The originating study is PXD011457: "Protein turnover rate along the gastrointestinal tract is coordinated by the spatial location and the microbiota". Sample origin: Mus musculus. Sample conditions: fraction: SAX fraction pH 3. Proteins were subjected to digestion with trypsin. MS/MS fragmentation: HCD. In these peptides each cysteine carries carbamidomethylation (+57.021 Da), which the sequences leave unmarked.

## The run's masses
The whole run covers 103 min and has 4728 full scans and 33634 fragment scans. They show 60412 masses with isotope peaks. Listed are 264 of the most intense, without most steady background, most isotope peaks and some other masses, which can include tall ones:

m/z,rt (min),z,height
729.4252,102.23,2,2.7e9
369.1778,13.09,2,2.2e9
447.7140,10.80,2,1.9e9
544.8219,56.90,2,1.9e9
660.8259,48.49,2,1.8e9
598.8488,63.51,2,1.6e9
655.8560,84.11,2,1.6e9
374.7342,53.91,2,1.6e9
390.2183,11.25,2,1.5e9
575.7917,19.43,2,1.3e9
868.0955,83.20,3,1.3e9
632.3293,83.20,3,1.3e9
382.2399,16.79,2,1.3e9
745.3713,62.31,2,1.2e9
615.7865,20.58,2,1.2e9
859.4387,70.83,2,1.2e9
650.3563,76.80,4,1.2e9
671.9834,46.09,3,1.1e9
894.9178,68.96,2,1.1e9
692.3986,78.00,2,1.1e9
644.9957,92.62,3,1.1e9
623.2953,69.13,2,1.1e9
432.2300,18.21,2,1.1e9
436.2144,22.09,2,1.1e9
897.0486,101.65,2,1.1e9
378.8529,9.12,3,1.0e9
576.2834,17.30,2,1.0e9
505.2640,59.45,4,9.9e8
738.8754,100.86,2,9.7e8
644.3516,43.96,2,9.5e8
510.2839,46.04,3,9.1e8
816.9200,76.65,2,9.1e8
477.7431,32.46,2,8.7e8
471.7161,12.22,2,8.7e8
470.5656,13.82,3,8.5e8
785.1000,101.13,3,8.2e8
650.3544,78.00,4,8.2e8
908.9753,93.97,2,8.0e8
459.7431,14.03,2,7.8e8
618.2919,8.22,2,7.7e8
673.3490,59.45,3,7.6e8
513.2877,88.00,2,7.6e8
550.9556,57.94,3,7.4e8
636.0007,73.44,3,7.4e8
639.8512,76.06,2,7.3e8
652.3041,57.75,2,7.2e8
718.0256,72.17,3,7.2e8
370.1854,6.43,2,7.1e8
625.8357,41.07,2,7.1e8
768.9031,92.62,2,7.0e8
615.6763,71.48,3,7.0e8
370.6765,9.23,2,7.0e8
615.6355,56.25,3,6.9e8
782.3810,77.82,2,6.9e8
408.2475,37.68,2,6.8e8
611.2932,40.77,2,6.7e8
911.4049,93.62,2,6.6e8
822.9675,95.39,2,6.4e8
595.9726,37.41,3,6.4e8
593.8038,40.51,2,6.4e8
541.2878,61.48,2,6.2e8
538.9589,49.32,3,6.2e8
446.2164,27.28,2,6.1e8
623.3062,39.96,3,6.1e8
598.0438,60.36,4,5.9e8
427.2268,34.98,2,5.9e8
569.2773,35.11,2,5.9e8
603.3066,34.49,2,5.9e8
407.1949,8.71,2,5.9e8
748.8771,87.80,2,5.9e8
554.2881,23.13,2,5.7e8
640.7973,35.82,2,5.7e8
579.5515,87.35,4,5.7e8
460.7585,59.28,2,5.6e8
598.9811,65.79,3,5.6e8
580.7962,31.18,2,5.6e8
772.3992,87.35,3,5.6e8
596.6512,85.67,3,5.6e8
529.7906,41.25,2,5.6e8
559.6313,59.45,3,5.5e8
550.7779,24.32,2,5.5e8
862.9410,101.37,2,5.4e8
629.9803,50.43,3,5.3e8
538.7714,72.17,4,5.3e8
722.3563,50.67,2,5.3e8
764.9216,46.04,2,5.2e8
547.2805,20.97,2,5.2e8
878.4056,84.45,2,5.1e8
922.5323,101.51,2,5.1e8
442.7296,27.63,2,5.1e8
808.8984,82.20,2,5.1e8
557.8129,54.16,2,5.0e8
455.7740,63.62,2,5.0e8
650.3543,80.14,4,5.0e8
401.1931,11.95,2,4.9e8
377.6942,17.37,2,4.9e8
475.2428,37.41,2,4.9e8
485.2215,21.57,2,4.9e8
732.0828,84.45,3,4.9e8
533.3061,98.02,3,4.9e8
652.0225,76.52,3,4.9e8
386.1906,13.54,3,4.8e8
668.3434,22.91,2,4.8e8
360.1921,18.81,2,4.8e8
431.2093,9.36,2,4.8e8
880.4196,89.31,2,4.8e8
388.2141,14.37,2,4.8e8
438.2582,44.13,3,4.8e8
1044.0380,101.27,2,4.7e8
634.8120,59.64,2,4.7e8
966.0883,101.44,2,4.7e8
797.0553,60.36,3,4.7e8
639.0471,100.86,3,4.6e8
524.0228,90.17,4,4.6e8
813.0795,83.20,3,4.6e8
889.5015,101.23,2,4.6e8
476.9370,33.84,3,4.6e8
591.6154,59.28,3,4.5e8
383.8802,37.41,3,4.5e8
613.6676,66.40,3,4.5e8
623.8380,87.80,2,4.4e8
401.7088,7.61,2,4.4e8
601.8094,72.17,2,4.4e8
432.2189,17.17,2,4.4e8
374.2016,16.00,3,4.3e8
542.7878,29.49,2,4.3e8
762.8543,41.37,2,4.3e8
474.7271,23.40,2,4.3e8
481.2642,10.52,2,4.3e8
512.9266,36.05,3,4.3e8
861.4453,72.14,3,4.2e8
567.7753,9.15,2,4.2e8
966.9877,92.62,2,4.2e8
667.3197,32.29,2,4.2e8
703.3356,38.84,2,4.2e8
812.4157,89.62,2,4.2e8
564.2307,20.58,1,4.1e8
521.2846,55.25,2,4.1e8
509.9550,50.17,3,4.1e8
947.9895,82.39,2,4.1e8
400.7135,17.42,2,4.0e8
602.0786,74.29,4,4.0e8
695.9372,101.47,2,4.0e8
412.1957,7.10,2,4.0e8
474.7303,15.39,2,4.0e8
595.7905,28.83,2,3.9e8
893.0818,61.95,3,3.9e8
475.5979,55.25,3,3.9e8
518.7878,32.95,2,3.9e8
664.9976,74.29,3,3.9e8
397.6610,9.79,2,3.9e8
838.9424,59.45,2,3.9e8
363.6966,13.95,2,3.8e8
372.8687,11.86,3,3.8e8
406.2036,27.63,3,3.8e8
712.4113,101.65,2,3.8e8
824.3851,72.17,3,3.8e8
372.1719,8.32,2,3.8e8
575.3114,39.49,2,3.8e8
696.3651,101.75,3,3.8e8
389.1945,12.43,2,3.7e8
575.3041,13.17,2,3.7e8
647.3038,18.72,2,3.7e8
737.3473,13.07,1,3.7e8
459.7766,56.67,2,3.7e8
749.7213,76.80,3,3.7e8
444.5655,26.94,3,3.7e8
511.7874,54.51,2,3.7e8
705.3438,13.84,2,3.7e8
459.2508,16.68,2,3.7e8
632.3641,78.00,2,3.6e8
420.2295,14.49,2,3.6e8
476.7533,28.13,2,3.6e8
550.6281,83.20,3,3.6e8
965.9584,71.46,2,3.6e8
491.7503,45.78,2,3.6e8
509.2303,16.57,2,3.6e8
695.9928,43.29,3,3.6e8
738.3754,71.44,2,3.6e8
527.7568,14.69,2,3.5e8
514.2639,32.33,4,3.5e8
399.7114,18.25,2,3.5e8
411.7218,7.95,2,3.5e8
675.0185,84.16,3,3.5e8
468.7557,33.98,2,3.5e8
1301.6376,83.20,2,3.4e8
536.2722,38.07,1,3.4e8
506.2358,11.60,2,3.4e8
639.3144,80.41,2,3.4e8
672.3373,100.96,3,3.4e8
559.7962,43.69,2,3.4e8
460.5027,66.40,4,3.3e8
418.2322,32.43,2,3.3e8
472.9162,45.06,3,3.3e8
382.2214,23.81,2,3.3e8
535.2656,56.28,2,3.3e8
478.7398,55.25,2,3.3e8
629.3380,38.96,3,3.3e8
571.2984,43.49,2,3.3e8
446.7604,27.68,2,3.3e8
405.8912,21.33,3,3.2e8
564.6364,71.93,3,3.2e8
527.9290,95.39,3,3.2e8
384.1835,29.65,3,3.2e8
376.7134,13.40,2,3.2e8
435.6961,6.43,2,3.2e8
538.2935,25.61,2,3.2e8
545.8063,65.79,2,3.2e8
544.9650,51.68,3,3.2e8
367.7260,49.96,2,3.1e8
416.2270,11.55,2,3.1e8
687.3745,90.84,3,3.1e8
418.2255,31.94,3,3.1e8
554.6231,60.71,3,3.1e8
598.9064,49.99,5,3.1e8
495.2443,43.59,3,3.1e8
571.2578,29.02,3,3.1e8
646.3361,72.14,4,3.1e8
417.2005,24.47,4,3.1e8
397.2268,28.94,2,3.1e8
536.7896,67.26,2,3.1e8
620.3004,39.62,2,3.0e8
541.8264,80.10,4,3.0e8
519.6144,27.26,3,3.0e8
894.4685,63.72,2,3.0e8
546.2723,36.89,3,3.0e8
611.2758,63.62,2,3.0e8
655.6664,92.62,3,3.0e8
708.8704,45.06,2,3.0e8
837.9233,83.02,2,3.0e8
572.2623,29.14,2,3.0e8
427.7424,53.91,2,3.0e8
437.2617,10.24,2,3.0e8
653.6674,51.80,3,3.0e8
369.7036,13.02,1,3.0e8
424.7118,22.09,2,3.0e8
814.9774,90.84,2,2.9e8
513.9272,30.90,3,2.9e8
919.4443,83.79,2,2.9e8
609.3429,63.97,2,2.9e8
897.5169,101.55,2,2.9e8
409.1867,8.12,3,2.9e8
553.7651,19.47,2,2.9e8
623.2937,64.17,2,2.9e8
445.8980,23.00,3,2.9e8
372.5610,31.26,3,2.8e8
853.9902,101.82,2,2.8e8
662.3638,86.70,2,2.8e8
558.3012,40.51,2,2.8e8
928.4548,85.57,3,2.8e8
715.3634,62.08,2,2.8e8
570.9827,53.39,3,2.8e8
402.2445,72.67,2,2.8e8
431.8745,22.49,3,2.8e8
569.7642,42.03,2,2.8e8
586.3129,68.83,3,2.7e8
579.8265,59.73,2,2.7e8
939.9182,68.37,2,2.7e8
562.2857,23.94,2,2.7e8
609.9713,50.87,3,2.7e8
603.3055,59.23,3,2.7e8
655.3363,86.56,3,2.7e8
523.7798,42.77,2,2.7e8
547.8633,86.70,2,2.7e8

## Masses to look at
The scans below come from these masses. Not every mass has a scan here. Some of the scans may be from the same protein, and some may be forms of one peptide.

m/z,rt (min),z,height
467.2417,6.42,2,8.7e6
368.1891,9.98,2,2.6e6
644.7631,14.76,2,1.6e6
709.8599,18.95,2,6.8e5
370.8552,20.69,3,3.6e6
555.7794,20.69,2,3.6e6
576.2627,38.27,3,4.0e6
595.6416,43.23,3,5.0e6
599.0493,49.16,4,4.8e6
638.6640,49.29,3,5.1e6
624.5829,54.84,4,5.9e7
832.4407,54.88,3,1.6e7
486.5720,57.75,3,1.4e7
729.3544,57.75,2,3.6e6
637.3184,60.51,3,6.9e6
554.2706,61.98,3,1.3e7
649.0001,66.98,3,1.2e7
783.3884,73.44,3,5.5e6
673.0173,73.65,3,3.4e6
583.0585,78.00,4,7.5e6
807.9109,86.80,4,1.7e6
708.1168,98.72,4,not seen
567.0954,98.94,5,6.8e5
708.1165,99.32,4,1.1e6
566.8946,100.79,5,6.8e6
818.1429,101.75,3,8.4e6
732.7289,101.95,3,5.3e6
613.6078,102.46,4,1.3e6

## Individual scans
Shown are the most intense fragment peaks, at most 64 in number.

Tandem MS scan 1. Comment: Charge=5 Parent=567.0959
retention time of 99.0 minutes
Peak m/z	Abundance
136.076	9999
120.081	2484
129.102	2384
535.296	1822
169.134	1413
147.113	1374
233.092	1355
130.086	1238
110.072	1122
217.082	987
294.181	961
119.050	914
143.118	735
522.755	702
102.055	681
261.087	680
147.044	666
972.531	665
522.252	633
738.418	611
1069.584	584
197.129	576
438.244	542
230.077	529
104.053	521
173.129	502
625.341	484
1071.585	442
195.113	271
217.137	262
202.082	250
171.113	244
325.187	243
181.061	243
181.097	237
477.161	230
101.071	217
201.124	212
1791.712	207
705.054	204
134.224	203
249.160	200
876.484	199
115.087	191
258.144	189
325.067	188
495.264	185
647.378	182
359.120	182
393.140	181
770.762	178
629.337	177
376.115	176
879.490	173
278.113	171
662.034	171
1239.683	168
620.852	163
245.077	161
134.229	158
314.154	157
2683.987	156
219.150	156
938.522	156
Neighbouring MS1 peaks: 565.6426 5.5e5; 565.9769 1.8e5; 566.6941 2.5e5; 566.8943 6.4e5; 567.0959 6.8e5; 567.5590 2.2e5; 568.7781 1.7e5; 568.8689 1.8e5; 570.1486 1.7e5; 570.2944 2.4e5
Peak labels:
ion	m/z
y1	147.113
y2	294.181
y5	625.341
y6	738.418
y7++	438.244
y8	972.531
y9	1069.584
y9++	535.296
y17+++	662.034
b2	278.113
b3	393.140
y1-H2O	129.102
y1-NH3	130.086
b2-NH3	261.087
b3-NH3	376.115
internal-PV-CO	169.134
internal-VT-CO	173.129
internal-PP	195.113
internal-PV	197.129
internal-VT	201.124
internal-ND-CO	202.082
internal-DE-CO	217.082
internal-ND	230.077
internal-DE	245.077
internal-KE	258.144
internal-PVQ	325.187
internal-NDE	359.120
imm. Q	101.071
imm. E	102.055
imm. M	104.053
imm. H	110.072
imm. F	120.081
imm. Y	136.076
Call: YNDEPVQIRVTMGKEPPHLMSIFK via the M+2 peak (0.90)

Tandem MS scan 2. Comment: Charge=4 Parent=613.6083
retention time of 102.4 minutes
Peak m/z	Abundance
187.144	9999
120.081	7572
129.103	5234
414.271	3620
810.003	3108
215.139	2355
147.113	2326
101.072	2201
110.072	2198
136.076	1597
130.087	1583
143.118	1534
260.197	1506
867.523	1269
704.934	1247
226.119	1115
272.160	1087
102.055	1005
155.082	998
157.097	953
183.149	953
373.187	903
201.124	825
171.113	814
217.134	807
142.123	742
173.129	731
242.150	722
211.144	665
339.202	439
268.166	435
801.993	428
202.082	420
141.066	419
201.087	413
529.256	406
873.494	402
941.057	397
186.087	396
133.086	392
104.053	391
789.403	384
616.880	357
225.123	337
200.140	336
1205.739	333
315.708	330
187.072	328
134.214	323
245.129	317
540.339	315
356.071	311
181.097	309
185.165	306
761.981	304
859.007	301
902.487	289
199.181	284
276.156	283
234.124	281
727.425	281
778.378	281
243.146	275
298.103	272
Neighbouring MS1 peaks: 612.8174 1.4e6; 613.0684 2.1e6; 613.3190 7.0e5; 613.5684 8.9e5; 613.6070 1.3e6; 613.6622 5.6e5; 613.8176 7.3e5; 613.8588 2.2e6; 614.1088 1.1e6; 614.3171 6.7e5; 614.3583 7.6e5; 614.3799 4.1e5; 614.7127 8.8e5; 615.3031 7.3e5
Peak labels:
ion	m/z
y1	147.113
y2	260.197
y4	414.271
y12++	704.934
y14++	810.003
y14+++	540.339
y19+++	727.425
b2	215.139
b3	272.160
y1-H2O	129.103
y1-NH3	130.087
a2	187.144
internal-IG-CO	143.118
internal-PG	155.082
internal-GV	157.097
internal-IG	171.113
internal-PL-CO	183.149
internal-SN	202.082
internal-PL	211.144
internal-LQ	242.150
internal-NK	243.146
internal-PGL	268.166
internal-PLQ	339.202
imm. Q	101.072
imm. E	102.055
imm. F	120.081
Call: TIGVSNFNPLQIERILNKPGLK (0.90)

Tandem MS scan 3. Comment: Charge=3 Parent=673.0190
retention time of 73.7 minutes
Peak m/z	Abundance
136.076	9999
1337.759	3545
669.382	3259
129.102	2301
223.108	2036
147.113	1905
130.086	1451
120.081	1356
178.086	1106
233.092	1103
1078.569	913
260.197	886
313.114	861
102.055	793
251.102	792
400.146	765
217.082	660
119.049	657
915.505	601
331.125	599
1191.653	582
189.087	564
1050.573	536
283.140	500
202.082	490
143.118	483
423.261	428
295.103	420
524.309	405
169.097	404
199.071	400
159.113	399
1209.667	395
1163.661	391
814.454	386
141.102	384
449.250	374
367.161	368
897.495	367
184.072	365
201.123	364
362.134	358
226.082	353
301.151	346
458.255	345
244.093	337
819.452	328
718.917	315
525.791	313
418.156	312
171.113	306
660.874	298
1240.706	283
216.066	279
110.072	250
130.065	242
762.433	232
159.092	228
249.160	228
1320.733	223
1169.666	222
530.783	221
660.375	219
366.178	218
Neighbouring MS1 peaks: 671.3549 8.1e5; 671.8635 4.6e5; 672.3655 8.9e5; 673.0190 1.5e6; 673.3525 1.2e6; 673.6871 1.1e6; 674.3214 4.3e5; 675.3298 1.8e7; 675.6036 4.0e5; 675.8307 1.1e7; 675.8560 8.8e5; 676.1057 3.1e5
Peak labels:
ion	m/z
y1	147.113
y2	260.197
y3	423.261
y4	524.309
y9	1169.666
y10	1240.706
y11	1337.759
y11++	669.382
y12++	718.917
y13++	762.433
y14++	819.452
b2	251.102
y1-H2O	129.102
y1-NH3	130.086
y11-NH3	1320.733
y11-H2O++	660.375
y11-NH3++	660.874
b2-H2O	233.092
b3-H2O	362.134
a2	223.108
internal-PA-CO	141.102
internal-PA	169.097
internal-NS-H2O	184.072
internal-SE-CO	189.087
internal-SE-H2O	199.071
internal-NS	202.082
internal-SE	217.082
internal-EN-H2O	226.082
internal-EN	244.093
internal-NSV-H2O	283.140
internal-NSV	301.151
internal-SEN-H2O	313.114
internal-SEN	331.125
internal-SENS	418.156
imm. E	102.055
imm. F	120.081
imm. Y	136.076
Call: YSENSVPATQRFLTYLK (0.99)

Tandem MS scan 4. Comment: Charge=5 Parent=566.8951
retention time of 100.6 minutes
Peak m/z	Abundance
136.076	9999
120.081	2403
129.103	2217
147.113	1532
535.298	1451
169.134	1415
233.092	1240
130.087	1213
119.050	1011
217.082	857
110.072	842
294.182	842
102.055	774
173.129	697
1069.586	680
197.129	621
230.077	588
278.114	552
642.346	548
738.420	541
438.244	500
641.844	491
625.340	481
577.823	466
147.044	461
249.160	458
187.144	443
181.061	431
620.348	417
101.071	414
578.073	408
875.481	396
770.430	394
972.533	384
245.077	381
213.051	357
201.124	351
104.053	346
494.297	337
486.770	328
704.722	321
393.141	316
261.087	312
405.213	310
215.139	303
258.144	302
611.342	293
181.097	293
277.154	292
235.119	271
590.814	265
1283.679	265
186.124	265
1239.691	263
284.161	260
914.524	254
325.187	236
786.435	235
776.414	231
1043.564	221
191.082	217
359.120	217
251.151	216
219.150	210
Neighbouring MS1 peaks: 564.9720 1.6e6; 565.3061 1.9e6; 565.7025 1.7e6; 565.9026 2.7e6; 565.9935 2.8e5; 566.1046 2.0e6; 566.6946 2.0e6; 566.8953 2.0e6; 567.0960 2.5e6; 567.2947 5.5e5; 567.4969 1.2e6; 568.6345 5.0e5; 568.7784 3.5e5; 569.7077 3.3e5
Peak labels:
ion	m/z
y1	147.113
y2	294.182
y4	494.297
y5	625.340
y6	738.420
y7	875.481
y7++	438.244
y8	972.533
y8++	486.770
y9	1069.586
y9++	535.298
y18+++	704.722
b2	278.114
b3	393.141
y1-H2O	129.103
y1-NH3	130.087
y2-NH3	277.154
y10-H2O++	590.814
b2-NH3	261.087
internal-PV-CO	169.134
internal-VT-CO	173.129
internal-GK	186.124
internal-PV	197.129
internal-VT	201.124
internal-DE-CO	217.082
internal-ND	230.077
internal-PH	235.119
internal-DE	245.077
internal-HL	251.151
internal-KE	258.144
internal-PVQ	325.187
internal-NDE	359.120
imm. Q	101.071
imm. E	102.055
imm. M	104.053
imm. H	110.072
imm. F	120.081
imm. Y	136.076
Call: YNDEPVQIRVTMGKEPPHLMSIFK via the M+1 peak (0.90)

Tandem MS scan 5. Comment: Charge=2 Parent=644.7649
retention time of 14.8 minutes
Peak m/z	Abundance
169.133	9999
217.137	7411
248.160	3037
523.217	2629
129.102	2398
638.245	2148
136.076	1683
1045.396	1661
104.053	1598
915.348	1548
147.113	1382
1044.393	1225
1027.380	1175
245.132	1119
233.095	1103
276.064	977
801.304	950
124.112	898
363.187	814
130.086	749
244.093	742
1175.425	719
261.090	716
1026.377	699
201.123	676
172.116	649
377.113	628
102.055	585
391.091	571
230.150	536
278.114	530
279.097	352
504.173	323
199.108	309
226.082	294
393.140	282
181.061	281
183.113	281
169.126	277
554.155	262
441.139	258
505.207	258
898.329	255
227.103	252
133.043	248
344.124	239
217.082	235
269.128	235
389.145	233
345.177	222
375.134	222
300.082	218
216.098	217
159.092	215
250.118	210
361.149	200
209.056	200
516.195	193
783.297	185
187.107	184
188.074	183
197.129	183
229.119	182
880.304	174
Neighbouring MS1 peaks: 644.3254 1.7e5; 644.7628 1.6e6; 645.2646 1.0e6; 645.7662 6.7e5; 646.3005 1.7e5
Peak labels:
ion	m/z
y1	147.113
y2	248.160
y3	363.187
y4	523.217
y5	638.245
y6	801.304
y7	915.348
y8	1044.393
y9	1175.425
b2	245.132
y1-H2O	129.102
y1-NH3	130.086
y2-H2O	230.150
y3-H2O	345.177
y4-H2O	505.207
y6-H2O	783.297
y7-NH3	898.329
y8-H2O	1026.377
a2	217.137
internal-EN-CO	216.098
internal-DT	217.082
internal-EN-H2O	226.082
internal-ME-CO	233.095
internal-EN	244.093
internal-NY-CO	250.118
internal-ME	261.090
internal-DC	276.064
internal-NY	278.114
internal-YD	279.097
internal-MEN	375.134
internal-CDT	377.113
internal-DCD	391.091
internal-NYD	393.140
internal-YDCD	554.155
imm. E	102.055
imm. M	104.053
imm. C(cam)	133.043
imm. Y	136.076
Call: IMENYDCDTK (0.99)

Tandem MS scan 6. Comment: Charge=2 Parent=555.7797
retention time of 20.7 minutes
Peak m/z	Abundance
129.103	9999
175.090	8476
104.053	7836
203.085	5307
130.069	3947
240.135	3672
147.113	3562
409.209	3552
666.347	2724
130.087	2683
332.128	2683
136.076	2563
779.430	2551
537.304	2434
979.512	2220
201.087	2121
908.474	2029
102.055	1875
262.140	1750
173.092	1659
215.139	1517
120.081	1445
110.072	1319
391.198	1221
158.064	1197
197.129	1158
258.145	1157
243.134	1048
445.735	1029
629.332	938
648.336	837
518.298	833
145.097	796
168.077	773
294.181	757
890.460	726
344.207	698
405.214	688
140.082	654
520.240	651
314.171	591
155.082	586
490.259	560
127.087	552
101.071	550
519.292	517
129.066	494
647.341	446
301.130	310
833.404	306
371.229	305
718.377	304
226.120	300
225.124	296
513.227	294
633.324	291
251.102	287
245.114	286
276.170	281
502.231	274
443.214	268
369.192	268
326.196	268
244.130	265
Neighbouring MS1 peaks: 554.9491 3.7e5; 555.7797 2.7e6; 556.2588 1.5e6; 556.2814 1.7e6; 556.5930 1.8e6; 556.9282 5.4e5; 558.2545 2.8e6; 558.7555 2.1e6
Peak labels:
ion	m/z
y1	147.113
y2	262.140
y3	409.209
y4	537.304
y5	666.347
y6	779.430
y7	908.474
y8	979.512
y8++	490.259
b2	203.085
b3	332.128
y1-H2O	129.103
y1-NH3	130.087
y2-H2O	244.130
y2-NH3	245.114
y3-H2O	391.198
y4-H2O	519.292
y5-H2O	648.336
y7-H2O	890.460
y7-H2O++	445.735
a2	175.090
internal-AE-CO	173.092
internal-AE	201.087
internal-EI-CO	215.139
internal-EI-H2O	225.124
internal-EK-H2O	240.135
internal-EI	243.134
internal-EK	258.145
internal-KF	276.170
internal-AEI	314.171
internal-IEK	371.229
internal-EKF	405.214
internal-AEIE	443.214
internal-IEKF	518.298
internal-EKFD	520.240
imm. E	102.055
imm. M	104.053
imm. F	120.081
Call: MAEIEKFDK (0.99)

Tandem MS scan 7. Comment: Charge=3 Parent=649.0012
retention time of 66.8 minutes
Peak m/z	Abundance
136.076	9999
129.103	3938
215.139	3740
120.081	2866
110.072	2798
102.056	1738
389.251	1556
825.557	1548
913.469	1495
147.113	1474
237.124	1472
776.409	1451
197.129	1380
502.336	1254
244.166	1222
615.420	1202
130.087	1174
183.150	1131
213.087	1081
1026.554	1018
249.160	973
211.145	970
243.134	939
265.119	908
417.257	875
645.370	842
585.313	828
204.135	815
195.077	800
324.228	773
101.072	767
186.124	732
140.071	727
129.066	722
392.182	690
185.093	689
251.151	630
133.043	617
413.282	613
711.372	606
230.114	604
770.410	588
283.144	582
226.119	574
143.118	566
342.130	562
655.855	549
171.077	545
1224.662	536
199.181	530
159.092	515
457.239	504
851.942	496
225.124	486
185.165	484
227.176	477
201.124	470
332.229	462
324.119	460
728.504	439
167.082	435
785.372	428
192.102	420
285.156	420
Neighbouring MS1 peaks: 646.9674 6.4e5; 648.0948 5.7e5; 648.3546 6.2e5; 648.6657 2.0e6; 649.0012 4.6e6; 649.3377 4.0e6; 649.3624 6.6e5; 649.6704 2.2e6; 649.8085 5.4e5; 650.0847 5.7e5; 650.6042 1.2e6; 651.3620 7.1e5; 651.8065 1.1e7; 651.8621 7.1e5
Peak labels:
ion	m/z
y1	147.113
y3	417.257
y5	645.370
y6	776.409
y7	913.469
y7++	457.239
y8	1026.554
y11++	655.855
y13++	770.410
y14++	851.942
b2	243.134
y1-H2O	129.103
y1-NH3	130.087
y12-NH3++	711.372
b2-H2O	225.124
a1	102.056
a2	215.139
internal-IL-CO	199.181
internal-IL	227.176
internal-TQ	230.114
internal-YT-CO	237.124
internal-LH	251.151
internal-YT	265.119
internal-NGI	285.156
imm. Q	101.072
imm. H	110.072
imm. Y	136.076
Call: ELYTQNGILHMLDRNK (0.99)

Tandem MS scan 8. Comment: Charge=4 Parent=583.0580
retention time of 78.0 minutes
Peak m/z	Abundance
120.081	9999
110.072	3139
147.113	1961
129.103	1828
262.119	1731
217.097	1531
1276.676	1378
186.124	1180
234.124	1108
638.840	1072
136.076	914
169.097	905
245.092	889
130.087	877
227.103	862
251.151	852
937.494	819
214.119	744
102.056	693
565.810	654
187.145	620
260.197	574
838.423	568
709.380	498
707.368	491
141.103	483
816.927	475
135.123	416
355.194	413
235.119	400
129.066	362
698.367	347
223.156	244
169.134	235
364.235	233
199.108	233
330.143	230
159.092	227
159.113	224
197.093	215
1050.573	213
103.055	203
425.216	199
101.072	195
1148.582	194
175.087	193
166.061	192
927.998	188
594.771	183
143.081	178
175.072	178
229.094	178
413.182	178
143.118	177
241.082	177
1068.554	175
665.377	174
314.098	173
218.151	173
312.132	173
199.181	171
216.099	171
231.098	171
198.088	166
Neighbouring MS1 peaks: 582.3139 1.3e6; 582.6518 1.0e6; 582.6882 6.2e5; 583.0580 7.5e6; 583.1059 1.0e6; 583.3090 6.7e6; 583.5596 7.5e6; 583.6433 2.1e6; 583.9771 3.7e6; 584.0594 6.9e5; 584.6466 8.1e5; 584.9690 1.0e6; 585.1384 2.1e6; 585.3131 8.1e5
Peak labels:
ion	m/z
y1	147.113
y5	709.380
y5++	355.194
y6	838.423
y7	937.494
y8	1050.573
y10	1276.676
y10++	638.840
y11++	707.368
y15++	927.998
b2	262.119
y1-H2O	129.103
y1-NH3	130.087
y11-H2O++	698.367
b2-NH3	245.092
a2	234.124
internal-NV-CO	186.124
internal-NT-H2O	198.088
internal-PE-CO	199.108
internal-NV	214.119
internal-NT	216.099
internal-LH-CO	223.156
internal-PE	227.103
internal-NN	229.094
internal-HP	235.119
internal-LH	251.151
internal-NNT-H2O	312.132
internal-NNT	330.143
internal-ILH	364.235
imm. E	102.056
imm. H	110.072
imm. F	120.081
Call: FNVNNTILHPEIVECRVFK (0.99)

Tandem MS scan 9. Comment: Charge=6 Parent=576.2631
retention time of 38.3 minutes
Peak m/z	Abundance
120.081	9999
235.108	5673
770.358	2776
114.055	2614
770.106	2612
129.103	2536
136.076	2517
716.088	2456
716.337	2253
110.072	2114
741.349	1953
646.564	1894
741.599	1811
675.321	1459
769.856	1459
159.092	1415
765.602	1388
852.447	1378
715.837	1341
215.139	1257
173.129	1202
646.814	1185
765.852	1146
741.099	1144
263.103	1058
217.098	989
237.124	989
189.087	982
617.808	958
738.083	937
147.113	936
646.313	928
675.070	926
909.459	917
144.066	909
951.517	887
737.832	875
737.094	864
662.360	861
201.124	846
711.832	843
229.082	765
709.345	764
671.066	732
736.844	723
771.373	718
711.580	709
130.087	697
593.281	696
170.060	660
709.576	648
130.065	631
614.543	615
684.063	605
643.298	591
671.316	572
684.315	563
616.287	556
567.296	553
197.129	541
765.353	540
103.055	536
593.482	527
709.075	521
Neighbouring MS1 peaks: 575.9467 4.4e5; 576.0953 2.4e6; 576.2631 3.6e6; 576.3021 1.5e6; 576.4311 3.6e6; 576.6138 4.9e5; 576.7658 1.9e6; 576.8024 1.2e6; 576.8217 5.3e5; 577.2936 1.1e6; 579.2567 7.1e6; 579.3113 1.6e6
Peak labels: no assignments
Call: no confident match

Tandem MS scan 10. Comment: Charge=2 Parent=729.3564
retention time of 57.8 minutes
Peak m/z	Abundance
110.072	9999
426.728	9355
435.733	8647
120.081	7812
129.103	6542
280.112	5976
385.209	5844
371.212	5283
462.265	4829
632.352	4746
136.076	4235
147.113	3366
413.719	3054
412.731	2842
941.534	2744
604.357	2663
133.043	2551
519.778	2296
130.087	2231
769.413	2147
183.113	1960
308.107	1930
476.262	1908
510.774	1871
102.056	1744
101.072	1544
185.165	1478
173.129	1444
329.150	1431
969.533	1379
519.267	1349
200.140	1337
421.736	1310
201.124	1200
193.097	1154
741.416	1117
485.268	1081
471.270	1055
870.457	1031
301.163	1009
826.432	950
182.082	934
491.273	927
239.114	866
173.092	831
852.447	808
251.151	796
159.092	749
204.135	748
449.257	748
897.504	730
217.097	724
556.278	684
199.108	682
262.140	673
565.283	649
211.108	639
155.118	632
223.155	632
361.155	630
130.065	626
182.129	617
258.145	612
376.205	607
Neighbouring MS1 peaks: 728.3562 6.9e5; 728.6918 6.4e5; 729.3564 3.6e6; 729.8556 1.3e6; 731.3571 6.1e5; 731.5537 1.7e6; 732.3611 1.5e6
Peak labels:
ion	m/z
y1	182.082
y2	329.150
b3	301.163
b5	519.267
b6	632.352
b7	769.413
b7++	385.209
b8	870.457
b8++	435.733
b9	969.533
b9++	485.268
b10++	565.283
b7-H2O++	376.205
b8-H2O	852.447
b8-H2O++	426.728
b9-H2O++	476.262
b10-H2O++	556.278
a5	491.273
a6	604.357
a7	741.416
a9	941.534
internal-TV-CO	173.129
internal-TV-H2O	183.113
internal-TV	201.124
internal-LH-CO	223.155
internal-HT	239.114
internal-LH	251.151
internal-CF-CO	280.112
internal-CF	308.107
internal-TVC	361.155
imm. H	110.072
imm. F	120.081
imm. C(cam)	133.043
imm. Y	136.076
Call: SGRAFLHTVCFY (0.99)

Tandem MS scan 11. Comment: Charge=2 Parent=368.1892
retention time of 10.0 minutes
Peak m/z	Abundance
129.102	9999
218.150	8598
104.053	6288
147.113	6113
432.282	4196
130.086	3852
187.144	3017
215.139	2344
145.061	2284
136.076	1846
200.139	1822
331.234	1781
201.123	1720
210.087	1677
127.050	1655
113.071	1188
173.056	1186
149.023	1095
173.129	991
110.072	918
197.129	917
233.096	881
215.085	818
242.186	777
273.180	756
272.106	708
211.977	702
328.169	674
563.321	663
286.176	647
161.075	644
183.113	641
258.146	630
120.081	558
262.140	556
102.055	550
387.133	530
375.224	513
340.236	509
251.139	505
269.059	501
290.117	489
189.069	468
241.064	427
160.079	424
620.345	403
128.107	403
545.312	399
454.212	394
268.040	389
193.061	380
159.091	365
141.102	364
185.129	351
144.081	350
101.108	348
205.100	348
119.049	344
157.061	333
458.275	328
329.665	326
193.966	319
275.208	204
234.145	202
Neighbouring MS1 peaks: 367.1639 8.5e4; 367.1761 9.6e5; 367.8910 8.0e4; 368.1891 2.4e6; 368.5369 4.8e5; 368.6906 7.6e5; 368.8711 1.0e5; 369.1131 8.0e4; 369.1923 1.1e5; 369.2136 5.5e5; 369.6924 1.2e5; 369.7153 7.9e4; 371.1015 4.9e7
Peak labels:
ion	m/z
y1	147.113
y2	218.150
y3	331.234
y4	432.282
y5	563.321
y6	620.345
b2	173.056
y1-H2O	129.102
y1-NH3	130.086
y2-H2O	200.139
y2-NH3	201.123
y5-H2O	545.312
b4-H2O	387.133
a2	145.061
internal-GM-CO	161.075
internal-IA	185.129
internal-TI-CO	187.144
internal-GM	189.069
internal-TI-H2O	197.129
internal-MT-CO	205.100
internal-MT-H2O	215.085
internal-TI	215.139
internal-MT	233.096
internal-GMT-H2O	272.106
internal-TIA	286.176
internal-GMT	290.117
imm. K	101.108
imm. M	104.053
Call: DGMTIAK (0.99)

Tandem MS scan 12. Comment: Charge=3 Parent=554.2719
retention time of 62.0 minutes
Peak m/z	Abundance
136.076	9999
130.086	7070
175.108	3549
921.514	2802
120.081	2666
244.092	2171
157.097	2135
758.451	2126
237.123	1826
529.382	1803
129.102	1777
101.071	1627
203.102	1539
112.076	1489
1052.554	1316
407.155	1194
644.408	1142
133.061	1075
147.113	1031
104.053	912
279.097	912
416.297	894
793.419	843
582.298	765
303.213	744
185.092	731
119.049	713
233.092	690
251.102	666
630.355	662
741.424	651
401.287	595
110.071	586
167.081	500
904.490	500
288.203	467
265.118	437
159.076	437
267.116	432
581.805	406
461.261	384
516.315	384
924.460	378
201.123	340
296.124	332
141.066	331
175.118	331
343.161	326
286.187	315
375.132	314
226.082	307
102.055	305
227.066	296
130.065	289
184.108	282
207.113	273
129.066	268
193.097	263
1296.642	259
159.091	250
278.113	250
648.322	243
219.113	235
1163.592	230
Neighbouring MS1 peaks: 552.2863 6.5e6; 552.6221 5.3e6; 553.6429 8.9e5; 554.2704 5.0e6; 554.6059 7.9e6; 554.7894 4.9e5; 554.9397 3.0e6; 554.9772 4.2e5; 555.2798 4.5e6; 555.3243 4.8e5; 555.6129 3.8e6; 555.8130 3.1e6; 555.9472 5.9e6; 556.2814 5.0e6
Peak labels:
ion	m/z
y1	147.113
y2	303.213
y3	416.297
y4	529.382
y5	644.408
y6	758.451
y7	921.514
y7++	461.261
y8	1052.554
y10++	648.322
b2	203.102
y1-H2O	129.102
y1-NH3	130.086
y2-NH3	286.187
y6-NH3	741.424
y7-NH3	904.490
y9-NH3	1163.592
y9-H2O++	581.805
y9-NH3++	582.298
b2-H2O	185.092
a2	175.108
internal-TY-CO	237.123
internal-DQ	244.092
internal-YD-CO	251.102
internal-TY	265.118
internal-YN	278.113
internal-YD	279.097
internal-NDL	343.161
internal-DQM	375.132
internal-YDQ	407.155
imm. Q	101.071
imm. M	104.053
imm. Y	136.076
Call: TTYDQMYNDLLRK (0.99)

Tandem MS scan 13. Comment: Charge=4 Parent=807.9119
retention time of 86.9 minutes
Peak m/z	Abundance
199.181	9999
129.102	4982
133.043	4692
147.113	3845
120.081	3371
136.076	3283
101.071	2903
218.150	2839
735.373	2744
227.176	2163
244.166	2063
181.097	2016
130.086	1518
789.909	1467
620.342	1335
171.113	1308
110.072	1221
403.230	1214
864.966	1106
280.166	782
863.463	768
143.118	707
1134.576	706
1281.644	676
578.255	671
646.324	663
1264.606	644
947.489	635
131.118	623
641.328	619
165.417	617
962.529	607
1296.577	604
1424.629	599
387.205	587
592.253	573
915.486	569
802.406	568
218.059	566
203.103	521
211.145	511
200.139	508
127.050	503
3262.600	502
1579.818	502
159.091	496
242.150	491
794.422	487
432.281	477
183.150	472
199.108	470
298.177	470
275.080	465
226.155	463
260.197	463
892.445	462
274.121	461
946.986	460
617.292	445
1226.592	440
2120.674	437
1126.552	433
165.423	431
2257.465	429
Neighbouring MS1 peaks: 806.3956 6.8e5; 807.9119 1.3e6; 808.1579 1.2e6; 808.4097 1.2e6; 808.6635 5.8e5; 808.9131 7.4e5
Against scan 11, this peptide measures about 2493.25 Da heavier. Recurring here: that scan's y1, y2, y4 and y6.
Peak labels:
ion	m/z
y1	147.113
y2	218.150
y4	432.281
y6	620.342
y7	735.373
y8	863.463
y9	962.529
y11	1134.576
y12	1281.644
y12++	641.328
y15++	789.909
b2	227.176
b3	387.205
y1-H2O	129.102
y1-NH3	130.086
y2-H2O	200.139
y12-NH3	1264.606
a2	199.181
internal-PT-CO	171.113
internal-PT-H2O	181.097
internal-PT	199.108
internal-CG	218.059
internal-IQ	242.150
internal-LC	274.121
internal-CGG	275.080
internal-PTV-H2O	280.166
internal-PTV	298.177
internal-PTVFGD	617.292
imm. Q	101.071
imm. F	120.081
imm. C(cam)	133.043
imm. Y	136.076
Call: LLCGGGAAADRGYFIQPTVFGDVKDGMTIAK (0.90)

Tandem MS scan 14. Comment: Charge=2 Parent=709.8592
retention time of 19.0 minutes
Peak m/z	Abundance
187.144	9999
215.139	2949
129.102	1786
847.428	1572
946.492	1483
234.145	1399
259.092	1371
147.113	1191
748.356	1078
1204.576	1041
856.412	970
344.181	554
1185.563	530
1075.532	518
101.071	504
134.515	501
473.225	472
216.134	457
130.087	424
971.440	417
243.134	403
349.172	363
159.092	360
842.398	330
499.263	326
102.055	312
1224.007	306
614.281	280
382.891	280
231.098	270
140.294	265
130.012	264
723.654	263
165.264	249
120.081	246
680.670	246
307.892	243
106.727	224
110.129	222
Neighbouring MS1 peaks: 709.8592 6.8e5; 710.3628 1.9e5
Peak labels:
ion	m/z
y1	147.113
y2	234.145
y3	349.172
y7	748.356
y8	847.428
y9	946.492
y10	1075.532
y11	1204.576
b2	215.139
b3	344.181
b4	473.225
b11	1185.563
y1-H2O	129.102
y1-NH3	130.087
y2-H2O	216.134
a2	187.144
internal-EE-CO	231.098
internal-IE	243.134
internal-EE	259.092
imm. E	102.055
Call: TIEEVVGRAN[+0.9840]DSK (0.90)

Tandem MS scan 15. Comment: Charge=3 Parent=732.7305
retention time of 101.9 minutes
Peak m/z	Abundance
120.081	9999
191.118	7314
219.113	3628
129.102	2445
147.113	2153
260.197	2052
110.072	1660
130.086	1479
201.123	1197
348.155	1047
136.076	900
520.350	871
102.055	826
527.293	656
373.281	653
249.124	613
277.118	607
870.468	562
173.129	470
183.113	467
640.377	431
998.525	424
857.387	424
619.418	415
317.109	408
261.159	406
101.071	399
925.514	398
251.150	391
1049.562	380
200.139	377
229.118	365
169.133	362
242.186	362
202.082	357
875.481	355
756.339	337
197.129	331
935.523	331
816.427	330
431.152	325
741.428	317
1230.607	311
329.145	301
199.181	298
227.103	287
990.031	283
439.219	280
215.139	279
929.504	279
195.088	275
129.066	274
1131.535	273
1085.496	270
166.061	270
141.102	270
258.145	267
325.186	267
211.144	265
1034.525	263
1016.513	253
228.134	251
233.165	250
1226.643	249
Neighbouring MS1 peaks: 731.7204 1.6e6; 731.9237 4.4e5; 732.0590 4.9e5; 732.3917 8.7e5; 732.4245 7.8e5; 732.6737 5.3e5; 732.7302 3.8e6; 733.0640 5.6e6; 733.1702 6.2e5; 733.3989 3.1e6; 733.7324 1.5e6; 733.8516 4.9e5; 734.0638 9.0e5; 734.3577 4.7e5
Peak labels:
ion	m/z
y1	147.113
y2	260.197
y3	373.281
y4	520.350
y5	619.418
y8	935.523
y9	1049.562
y16++	875.481
b2	219.113
b3	348.155
b10	1034.525
y1-H2O	129.102
y1-NH3	130.086
y2-H2O	242.186
b10-H2O	1016.513
a2	191.118
internal-VT-CO	173.129
internal-VT-H2O	183.113
internal-LN-CO	200.139
internal-VT	201.123
internal-NS	202.082
internal-LN	228.134
internal-EV	229.118
internal-FI-CO	233.165
internal-FE-CO	249.124
internal-FI	261.159
internal-FE	277.118
internal-SND	317.109
internal-NDV	329.145
internal-NSND	431.152
imm. E	102.055
imm. F	120.081
Call: AFEVTARATSLNSNDVFILK (0.99)

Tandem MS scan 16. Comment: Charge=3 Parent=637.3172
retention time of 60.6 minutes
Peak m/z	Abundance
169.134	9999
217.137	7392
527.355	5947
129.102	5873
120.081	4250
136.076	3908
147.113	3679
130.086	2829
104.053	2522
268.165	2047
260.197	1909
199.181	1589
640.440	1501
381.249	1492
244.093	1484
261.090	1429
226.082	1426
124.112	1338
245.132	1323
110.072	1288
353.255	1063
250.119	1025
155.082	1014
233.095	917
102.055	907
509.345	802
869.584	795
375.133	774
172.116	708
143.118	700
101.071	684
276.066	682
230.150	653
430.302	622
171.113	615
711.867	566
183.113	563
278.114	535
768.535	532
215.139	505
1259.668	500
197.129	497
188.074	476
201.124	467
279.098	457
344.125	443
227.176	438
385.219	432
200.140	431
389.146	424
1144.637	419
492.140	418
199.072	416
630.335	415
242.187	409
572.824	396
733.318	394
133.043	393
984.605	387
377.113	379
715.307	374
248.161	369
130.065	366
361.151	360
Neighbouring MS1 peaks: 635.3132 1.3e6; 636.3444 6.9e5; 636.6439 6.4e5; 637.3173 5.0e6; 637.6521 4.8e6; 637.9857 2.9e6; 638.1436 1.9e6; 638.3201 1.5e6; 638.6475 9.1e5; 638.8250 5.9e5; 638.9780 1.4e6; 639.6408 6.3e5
Compared with scan 5, the neutral mass is about 621.41 Da heavier. Shared peaks include that scan's b2 and y1. Shifted by that mass: that scan's y2 to 869.584 (y8 here), y3 to 984.605 (y9 here), y4 to 1144.637 (y10 here), y5 to 1259.668 (y11 here).
Peak labels:
ion	m/z
y1	147.113
y2	260.197
y4	430.302
y5	527.355
y6	640.440
y7	768.535
y8	869.584
y9	984.605
y10	1144.637
y10++	572.824
y11	1259.668
y11++	630.335
y12++	711.867
b2	245.132
y1-H2O	129.102
y1-NH3	130.086
y2-H2O	242.187
a2	217.137
internal-GL-CO	143.118
internal-PG	155.082
internal-GL	171.113
internal-LL-CO	199.181
internal-EN-H2O	226.082
internal-LL	227.176
internal-TK	230.150
internal-ME-CO	233.095
internal-EN	244.093
internal-NY-CO	250.119
internal-ME	261.090
internal-LPG	268.165
internal-DC	276.066
internal-NY	278.114
internal-YD	279.098
internal-MEN	375.133
internal-CDT	377.113
internal-LPGL	381.249
internal-DCDT	492.140
imm. E	102.055
imm. M	104.053
imm. C(cam)	133.043
imm. Y	136.076
Call: IMENYDCDTKLPGLLK (0.99)

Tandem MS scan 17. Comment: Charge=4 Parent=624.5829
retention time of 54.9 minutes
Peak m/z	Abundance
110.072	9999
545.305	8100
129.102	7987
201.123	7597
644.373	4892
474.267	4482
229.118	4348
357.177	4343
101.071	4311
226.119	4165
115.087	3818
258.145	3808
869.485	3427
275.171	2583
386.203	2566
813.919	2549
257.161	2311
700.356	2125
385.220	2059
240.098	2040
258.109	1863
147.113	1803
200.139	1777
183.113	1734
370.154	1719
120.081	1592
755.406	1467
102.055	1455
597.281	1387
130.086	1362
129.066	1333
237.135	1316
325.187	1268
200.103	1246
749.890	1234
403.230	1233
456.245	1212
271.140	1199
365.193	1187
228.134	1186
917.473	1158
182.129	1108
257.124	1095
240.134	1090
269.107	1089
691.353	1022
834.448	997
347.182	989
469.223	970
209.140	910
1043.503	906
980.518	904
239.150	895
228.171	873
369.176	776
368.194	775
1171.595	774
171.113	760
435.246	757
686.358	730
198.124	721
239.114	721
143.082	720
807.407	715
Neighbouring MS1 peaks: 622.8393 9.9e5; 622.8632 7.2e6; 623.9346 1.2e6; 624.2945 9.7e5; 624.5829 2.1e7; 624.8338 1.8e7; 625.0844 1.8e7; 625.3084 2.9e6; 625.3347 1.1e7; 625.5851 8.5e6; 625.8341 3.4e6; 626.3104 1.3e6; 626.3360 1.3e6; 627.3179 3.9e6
Peak labels:
ion	m/z
y1	147.113
y2	275.171
y3	403.230
y4	474.267
y5	545.305
y6	644.373
y8	869.485
y8++	435.246
b2	229.118
b3	357.177
b4	456.245
b8	917.473
b12++	700.356
b13++	749.890
b14++	813.919
y1-H2O	129.102
y1-NH3	130.086
y2-H2O	257.161
y2-NH3	258.145
y3-H2O	385.220
y3-NH3	386.203
y7-NH3	755.406
y9-NH3	980.518
b12-H2O++	691.353
a2	201.123
internal-AA-CO	115.087
internal-AA	143.082
internal-VA	171.113
internal-QP-CO	198.124
internal-AQ	200.103
internal-QV-CO	200.139
internal-HV-CO	209.140
internal-QP	226.119
internal-QV	228.134
internal-VK	228.171
internal-HV	237.135
internal-EQ-H2O	240.098
internal-QQ	257.124
internal-EQ	258.109
internal-MH	269.107
internal-AAQ	271.140
internal-VQP	325.187
internal-HVQ	365.193
internal-TMH	370.154
internal-TMHV	469.223
imm. Q	101.071
imm. E	102.055
imm. H	110.072
imm. F	120.081
Call: VEQVKFDALTMHVQPQVAAQQK (0.99)

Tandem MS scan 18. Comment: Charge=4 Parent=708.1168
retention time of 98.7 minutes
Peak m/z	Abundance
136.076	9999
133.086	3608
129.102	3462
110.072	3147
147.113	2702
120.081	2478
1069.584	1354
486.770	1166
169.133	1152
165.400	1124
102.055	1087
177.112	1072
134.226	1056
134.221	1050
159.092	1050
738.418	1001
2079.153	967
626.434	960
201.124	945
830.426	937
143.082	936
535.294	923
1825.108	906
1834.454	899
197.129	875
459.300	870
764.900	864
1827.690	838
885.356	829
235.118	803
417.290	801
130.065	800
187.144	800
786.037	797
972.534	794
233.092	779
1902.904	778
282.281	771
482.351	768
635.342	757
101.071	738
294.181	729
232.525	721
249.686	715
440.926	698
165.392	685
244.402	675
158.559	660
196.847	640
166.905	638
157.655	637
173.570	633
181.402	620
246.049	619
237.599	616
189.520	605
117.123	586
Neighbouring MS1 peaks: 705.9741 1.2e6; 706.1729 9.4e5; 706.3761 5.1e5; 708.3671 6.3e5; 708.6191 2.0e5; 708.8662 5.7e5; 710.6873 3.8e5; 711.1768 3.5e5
Peak labels:
ion	m/z
y1	147.113
y2	294.181
y6	738.418
y8	972.534
y8++	486.770
y9	1069.584
y9++	535.294
y1-H2O	129.102
imm. Q	101.071
imm. E	102.055
imm. H	110.072
imm. F	120.081
imm. Y	136.076
Call: YNDEPVQIRVTMGKEPPHLMSIFK (0.60)

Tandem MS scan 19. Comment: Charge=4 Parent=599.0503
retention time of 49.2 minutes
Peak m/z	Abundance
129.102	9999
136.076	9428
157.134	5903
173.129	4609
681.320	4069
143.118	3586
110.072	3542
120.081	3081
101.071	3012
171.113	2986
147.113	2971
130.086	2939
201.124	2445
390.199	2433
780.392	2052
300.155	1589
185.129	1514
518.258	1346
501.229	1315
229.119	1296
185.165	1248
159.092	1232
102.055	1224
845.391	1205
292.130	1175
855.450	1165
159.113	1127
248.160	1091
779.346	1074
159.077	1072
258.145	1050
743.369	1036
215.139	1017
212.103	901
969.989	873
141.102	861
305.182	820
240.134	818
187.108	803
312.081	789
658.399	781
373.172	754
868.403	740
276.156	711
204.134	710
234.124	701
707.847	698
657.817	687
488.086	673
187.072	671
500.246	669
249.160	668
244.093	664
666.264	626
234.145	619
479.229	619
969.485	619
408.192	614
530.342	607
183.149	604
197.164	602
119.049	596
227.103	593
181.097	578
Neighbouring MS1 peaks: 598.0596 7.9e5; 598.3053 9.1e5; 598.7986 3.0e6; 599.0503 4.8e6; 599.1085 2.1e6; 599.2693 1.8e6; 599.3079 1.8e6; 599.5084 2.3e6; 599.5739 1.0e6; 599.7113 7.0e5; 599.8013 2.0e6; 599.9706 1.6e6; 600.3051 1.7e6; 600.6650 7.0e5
Peak labels:
ion	m/z
y1	147.113
y2	276.156
y3	390.199
y4	518.258
y5	681.320
y6	780.392
b2	171.113
y1-H2O	129.102
y1-NH3	130.086
y2-H2O	258.145
y3-NH3	373.172
y4-H2O	500.246
y4-NH3	501.229
a2	143.118
internal-AID	300.155
imm. Q	101.071
imm. E	102.055
imm. H	110.072
imm. Y	136.076
Call: VAIDLGYRHIDCAQVYQNEK via the M+1 peak (0.90)

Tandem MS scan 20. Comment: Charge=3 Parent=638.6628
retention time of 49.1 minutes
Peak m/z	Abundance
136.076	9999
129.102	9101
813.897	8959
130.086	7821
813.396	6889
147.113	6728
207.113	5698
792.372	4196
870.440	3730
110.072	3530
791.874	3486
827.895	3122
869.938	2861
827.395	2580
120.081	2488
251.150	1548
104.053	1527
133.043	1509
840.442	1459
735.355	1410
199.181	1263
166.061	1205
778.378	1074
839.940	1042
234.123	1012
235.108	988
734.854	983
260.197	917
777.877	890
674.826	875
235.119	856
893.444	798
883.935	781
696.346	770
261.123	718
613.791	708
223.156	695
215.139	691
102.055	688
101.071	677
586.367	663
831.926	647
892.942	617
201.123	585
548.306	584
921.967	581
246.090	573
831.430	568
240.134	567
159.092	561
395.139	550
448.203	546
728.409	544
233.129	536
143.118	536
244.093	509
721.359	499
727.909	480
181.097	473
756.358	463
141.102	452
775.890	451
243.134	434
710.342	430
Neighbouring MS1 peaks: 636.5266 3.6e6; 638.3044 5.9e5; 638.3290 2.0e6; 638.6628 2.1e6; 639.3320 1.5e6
Peak labels:
ion	m/z
y1	147.113
y2	260.197
y13++	839.940
b2	235.108
b3	395.139
b9++	613.791
b11++	734.854
b12++	791.874
b13++	827.395
b14++	883.935
y1-H2O	129.102
y1-NH3	130.086
y13-NH3++	831.430
a2	207.113
imm. E	102.055
imm. C(cam)	133.043
imm. Y	136.076
b11++ isotope	735.355
b12++ isotope	792.372
b13++ isotope	827.895
y13-NH3++ isotope	831.926
y13++ isotope	840.442
Call: AYCEYRLNRIENALK via the M+1 peak (0.99)

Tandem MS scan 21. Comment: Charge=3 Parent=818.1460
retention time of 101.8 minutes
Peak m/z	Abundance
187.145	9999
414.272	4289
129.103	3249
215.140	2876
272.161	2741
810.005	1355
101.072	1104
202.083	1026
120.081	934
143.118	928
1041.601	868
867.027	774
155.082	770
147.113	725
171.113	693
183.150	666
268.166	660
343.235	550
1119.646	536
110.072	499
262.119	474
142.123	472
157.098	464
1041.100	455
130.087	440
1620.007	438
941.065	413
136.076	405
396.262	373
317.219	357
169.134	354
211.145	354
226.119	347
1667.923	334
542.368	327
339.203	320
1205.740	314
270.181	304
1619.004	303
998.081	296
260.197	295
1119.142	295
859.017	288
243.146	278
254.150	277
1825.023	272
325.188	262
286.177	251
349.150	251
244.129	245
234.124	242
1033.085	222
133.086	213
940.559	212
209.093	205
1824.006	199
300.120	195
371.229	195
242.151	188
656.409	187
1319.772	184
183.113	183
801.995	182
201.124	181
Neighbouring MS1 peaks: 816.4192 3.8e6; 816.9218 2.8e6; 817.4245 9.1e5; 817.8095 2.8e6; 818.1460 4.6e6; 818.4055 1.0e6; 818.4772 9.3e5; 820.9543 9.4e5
Peak labels:
ion	m/z
y1	147.113
y2	260.197
y3	317.219
y4	414.272
y5	542.368
y6	656.409
y14	1619.004
y14++	810.005
y15++	867.027
y16++	940.559
y18++	1041.100
y20++	1119.142
b2	215.140
b3	272.161
b4	371.229
y1-H2O	129.103
y1-NH3	130.087
y4-H2O	396.262
b3-H2O	254.150
a2	187.145
a4	343.235
internal-IG-CO	143.118
internal-PG	155.082
internal-GV	157.098
internal-IG	171.113
internal-PL-CO	183.150
internal-SN	202.083
internal-PL	211.145
internal-GVS-H2O	226.119
internal-NF-CO	234.124
internal-LQ	242.151
internal-NK	243.146
internal-GVS	244.129
internal-NF	262.119
internal-PGL	268.166
internal-IGV	270.181
internal-NPL	325.188
internal-PLQ	339.203
internal-SNF	349.150
imm. Q	101.072
imm. F	120.081
y16++ isotope	941.065
y18++ isotope	1041.601
y20++ isotope	1119.646
y14 isotope	1620.007
Call: TIGVSNFNPLQIERILNKPGLK via the M+1 peak (0.95)

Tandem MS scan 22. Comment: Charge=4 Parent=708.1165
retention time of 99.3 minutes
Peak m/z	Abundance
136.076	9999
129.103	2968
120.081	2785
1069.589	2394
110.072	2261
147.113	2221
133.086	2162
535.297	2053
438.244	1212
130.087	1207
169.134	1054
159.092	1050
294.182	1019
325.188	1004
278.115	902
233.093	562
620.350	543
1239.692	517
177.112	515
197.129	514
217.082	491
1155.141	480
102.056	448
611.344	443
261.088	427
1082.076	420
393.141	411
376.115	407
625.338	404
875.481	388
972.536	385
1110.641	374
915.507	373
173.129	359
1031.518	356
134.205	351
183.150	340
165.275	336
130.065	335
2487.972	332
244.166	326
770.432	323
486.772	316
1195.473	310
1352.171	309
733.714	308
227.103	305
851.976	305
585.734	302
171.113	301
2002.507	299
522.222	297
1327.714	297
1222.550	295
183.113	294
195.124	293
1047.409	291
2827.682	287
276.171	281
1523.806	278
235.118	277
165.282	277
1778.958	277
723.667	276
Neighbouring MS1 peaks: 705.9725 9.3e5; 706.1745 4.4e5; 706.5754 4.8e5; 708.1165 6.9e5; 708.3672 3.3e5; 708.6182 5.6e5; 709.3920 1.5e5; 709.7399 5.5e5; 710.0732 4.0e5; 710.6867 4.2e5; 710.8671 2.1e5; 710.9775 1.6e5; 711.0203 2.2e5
Peak labels:
ion	m/z
y1	147.113
y2	294.182
y5	625.338
y7	875.481
y7++	438.244
y8	972.536
y8++	486.772
y9	1069.589
y9++	535.297
b2	278.115
b3	393.141
y1-H2O	129.103
y1-NH3	130.087
y2-H2O	276.171
b2-NH3	261.088
b3-NH3	376.115
internal-PV-CO	169.134
internal-PV	197.129
internal-EP	227.103
internal-PH	235.118
internal-PVQ	325.188
imm. E	102.056
imm. H	110.072
imm. F	120.081
imm. Y	136.076
Call: YNDEPVQIRVTMGKEPPHLMSIFK (0.90)

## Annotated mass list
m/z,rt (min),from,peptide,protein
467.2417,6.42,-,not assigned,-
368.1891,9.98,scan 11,DGMTIAK,Aldh2
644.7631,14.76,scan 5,IMENYDCDTK,Abcf3
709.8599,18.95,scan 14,TIEEVVGRAN[+0.9840]DSK,Aldh2
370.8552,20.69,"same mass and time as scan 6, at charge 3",MAEIEKFDK,Tmsb4x
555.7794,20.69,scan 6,MAEIEKFDK,Tmsb4x
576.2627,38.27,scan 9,not assigned,-
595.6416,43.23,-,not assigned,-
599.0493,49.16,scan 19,VAIDLGYRHIDCAQVYQNEK via the M+1 peak,Akr1b1
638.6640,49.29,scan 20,AYCEYRLNRIENALK via the M+1 peak,Srp72
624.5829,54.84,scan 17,VEQVKFDALTMHVQPQVAAQQK,Vil1
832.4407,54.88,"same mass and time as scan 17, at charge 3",VEQVKFDALTMHVQPQVAAQQK,Vil1
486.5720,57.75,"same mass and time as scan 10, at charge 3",SGRAFLHTVCFY,Ssu72
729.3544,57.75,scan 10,SGRAFLHTVCFY,Ssu72
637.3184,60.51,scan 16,IMENYDCDTKLPGLLK,Abcf3
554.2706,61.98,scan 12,TTYDQMYNDLLRK,Ssu72
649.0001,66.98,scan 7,ELYTQNGILHMLDRNK,Ssu72
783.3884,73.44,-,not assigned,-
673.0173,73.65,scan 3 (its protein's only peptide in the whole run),YSENSVPATQRFLTYLK,Smim26 (rests on one peptide)
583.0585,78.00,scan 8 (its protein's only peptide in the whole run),FNVNNTILHPEIVECRVFK,Pepd (rests on one peptide)
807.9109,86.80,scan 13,LLCGGGAAADRGYFIQPTVFGDVKDGMTIAK,Aldh2
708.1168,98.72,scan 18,YNDEPVQIRVTMGKEPPHLMSIFK (uncertain),"Vil1, if the peptide is right"
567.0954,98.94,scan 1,YNDEPVQIRVTMGKEPPHLMSIFK via the M+2 peak,Vil1
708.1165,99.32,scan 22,YNDEPVQIRVTMGKEPPHLMSIFK,Vil1
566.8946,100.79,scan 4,YNDEPVQIRVTMGKEPPHLMSIFK via the M+1 peak,Vil1
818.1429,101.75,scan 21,TIGVSNFNPLQIERILNKPGLK via the M+1 peak,Akr1b1
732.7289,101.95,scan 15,AFEVTARATSLNSNDVFILK,Vil1
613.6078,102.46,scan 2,TIGVSNFNPLQIERILNKPGLK,Akr1b1

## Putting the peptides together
- Scans 1, 4, 15, 17 and 22: 3 peptides of Villin-1 (Vil1, Q62468). These scans cover residues 370-391, 470-493 and 530-549 of its 827 residues. Scan 18 may belong here too.
- Scans 2, 19 and 21: 2 peptides of Aldo-keto reductase family 1 member B1 (Akr1b1, P45376). These scans cover residues 34-53 and 156-177 of its 316 residues.
- Scans 5 and 16: 2 peptides of ATP-binding cassette sub-family F member 3 (Abcf3, Q8K268). These scans cover residues 96-111 of its 709 residues.
- Scans 7, 10 and 12: 3 peptides of RNA polymerase II subunit A C-terminal domain phosphatase SSU72 (Ssu72, Q9CY97). These scans cover residues 59-71, 74-89 and 183-194 of its 194 residues.
- Scans 11, 13 and 14: 3 peptides of Aldehyde dehydrogenase, mitochondrial (Aldh2, P47738). These scans cover residues 386-416 and 431-443 of its 519 residues.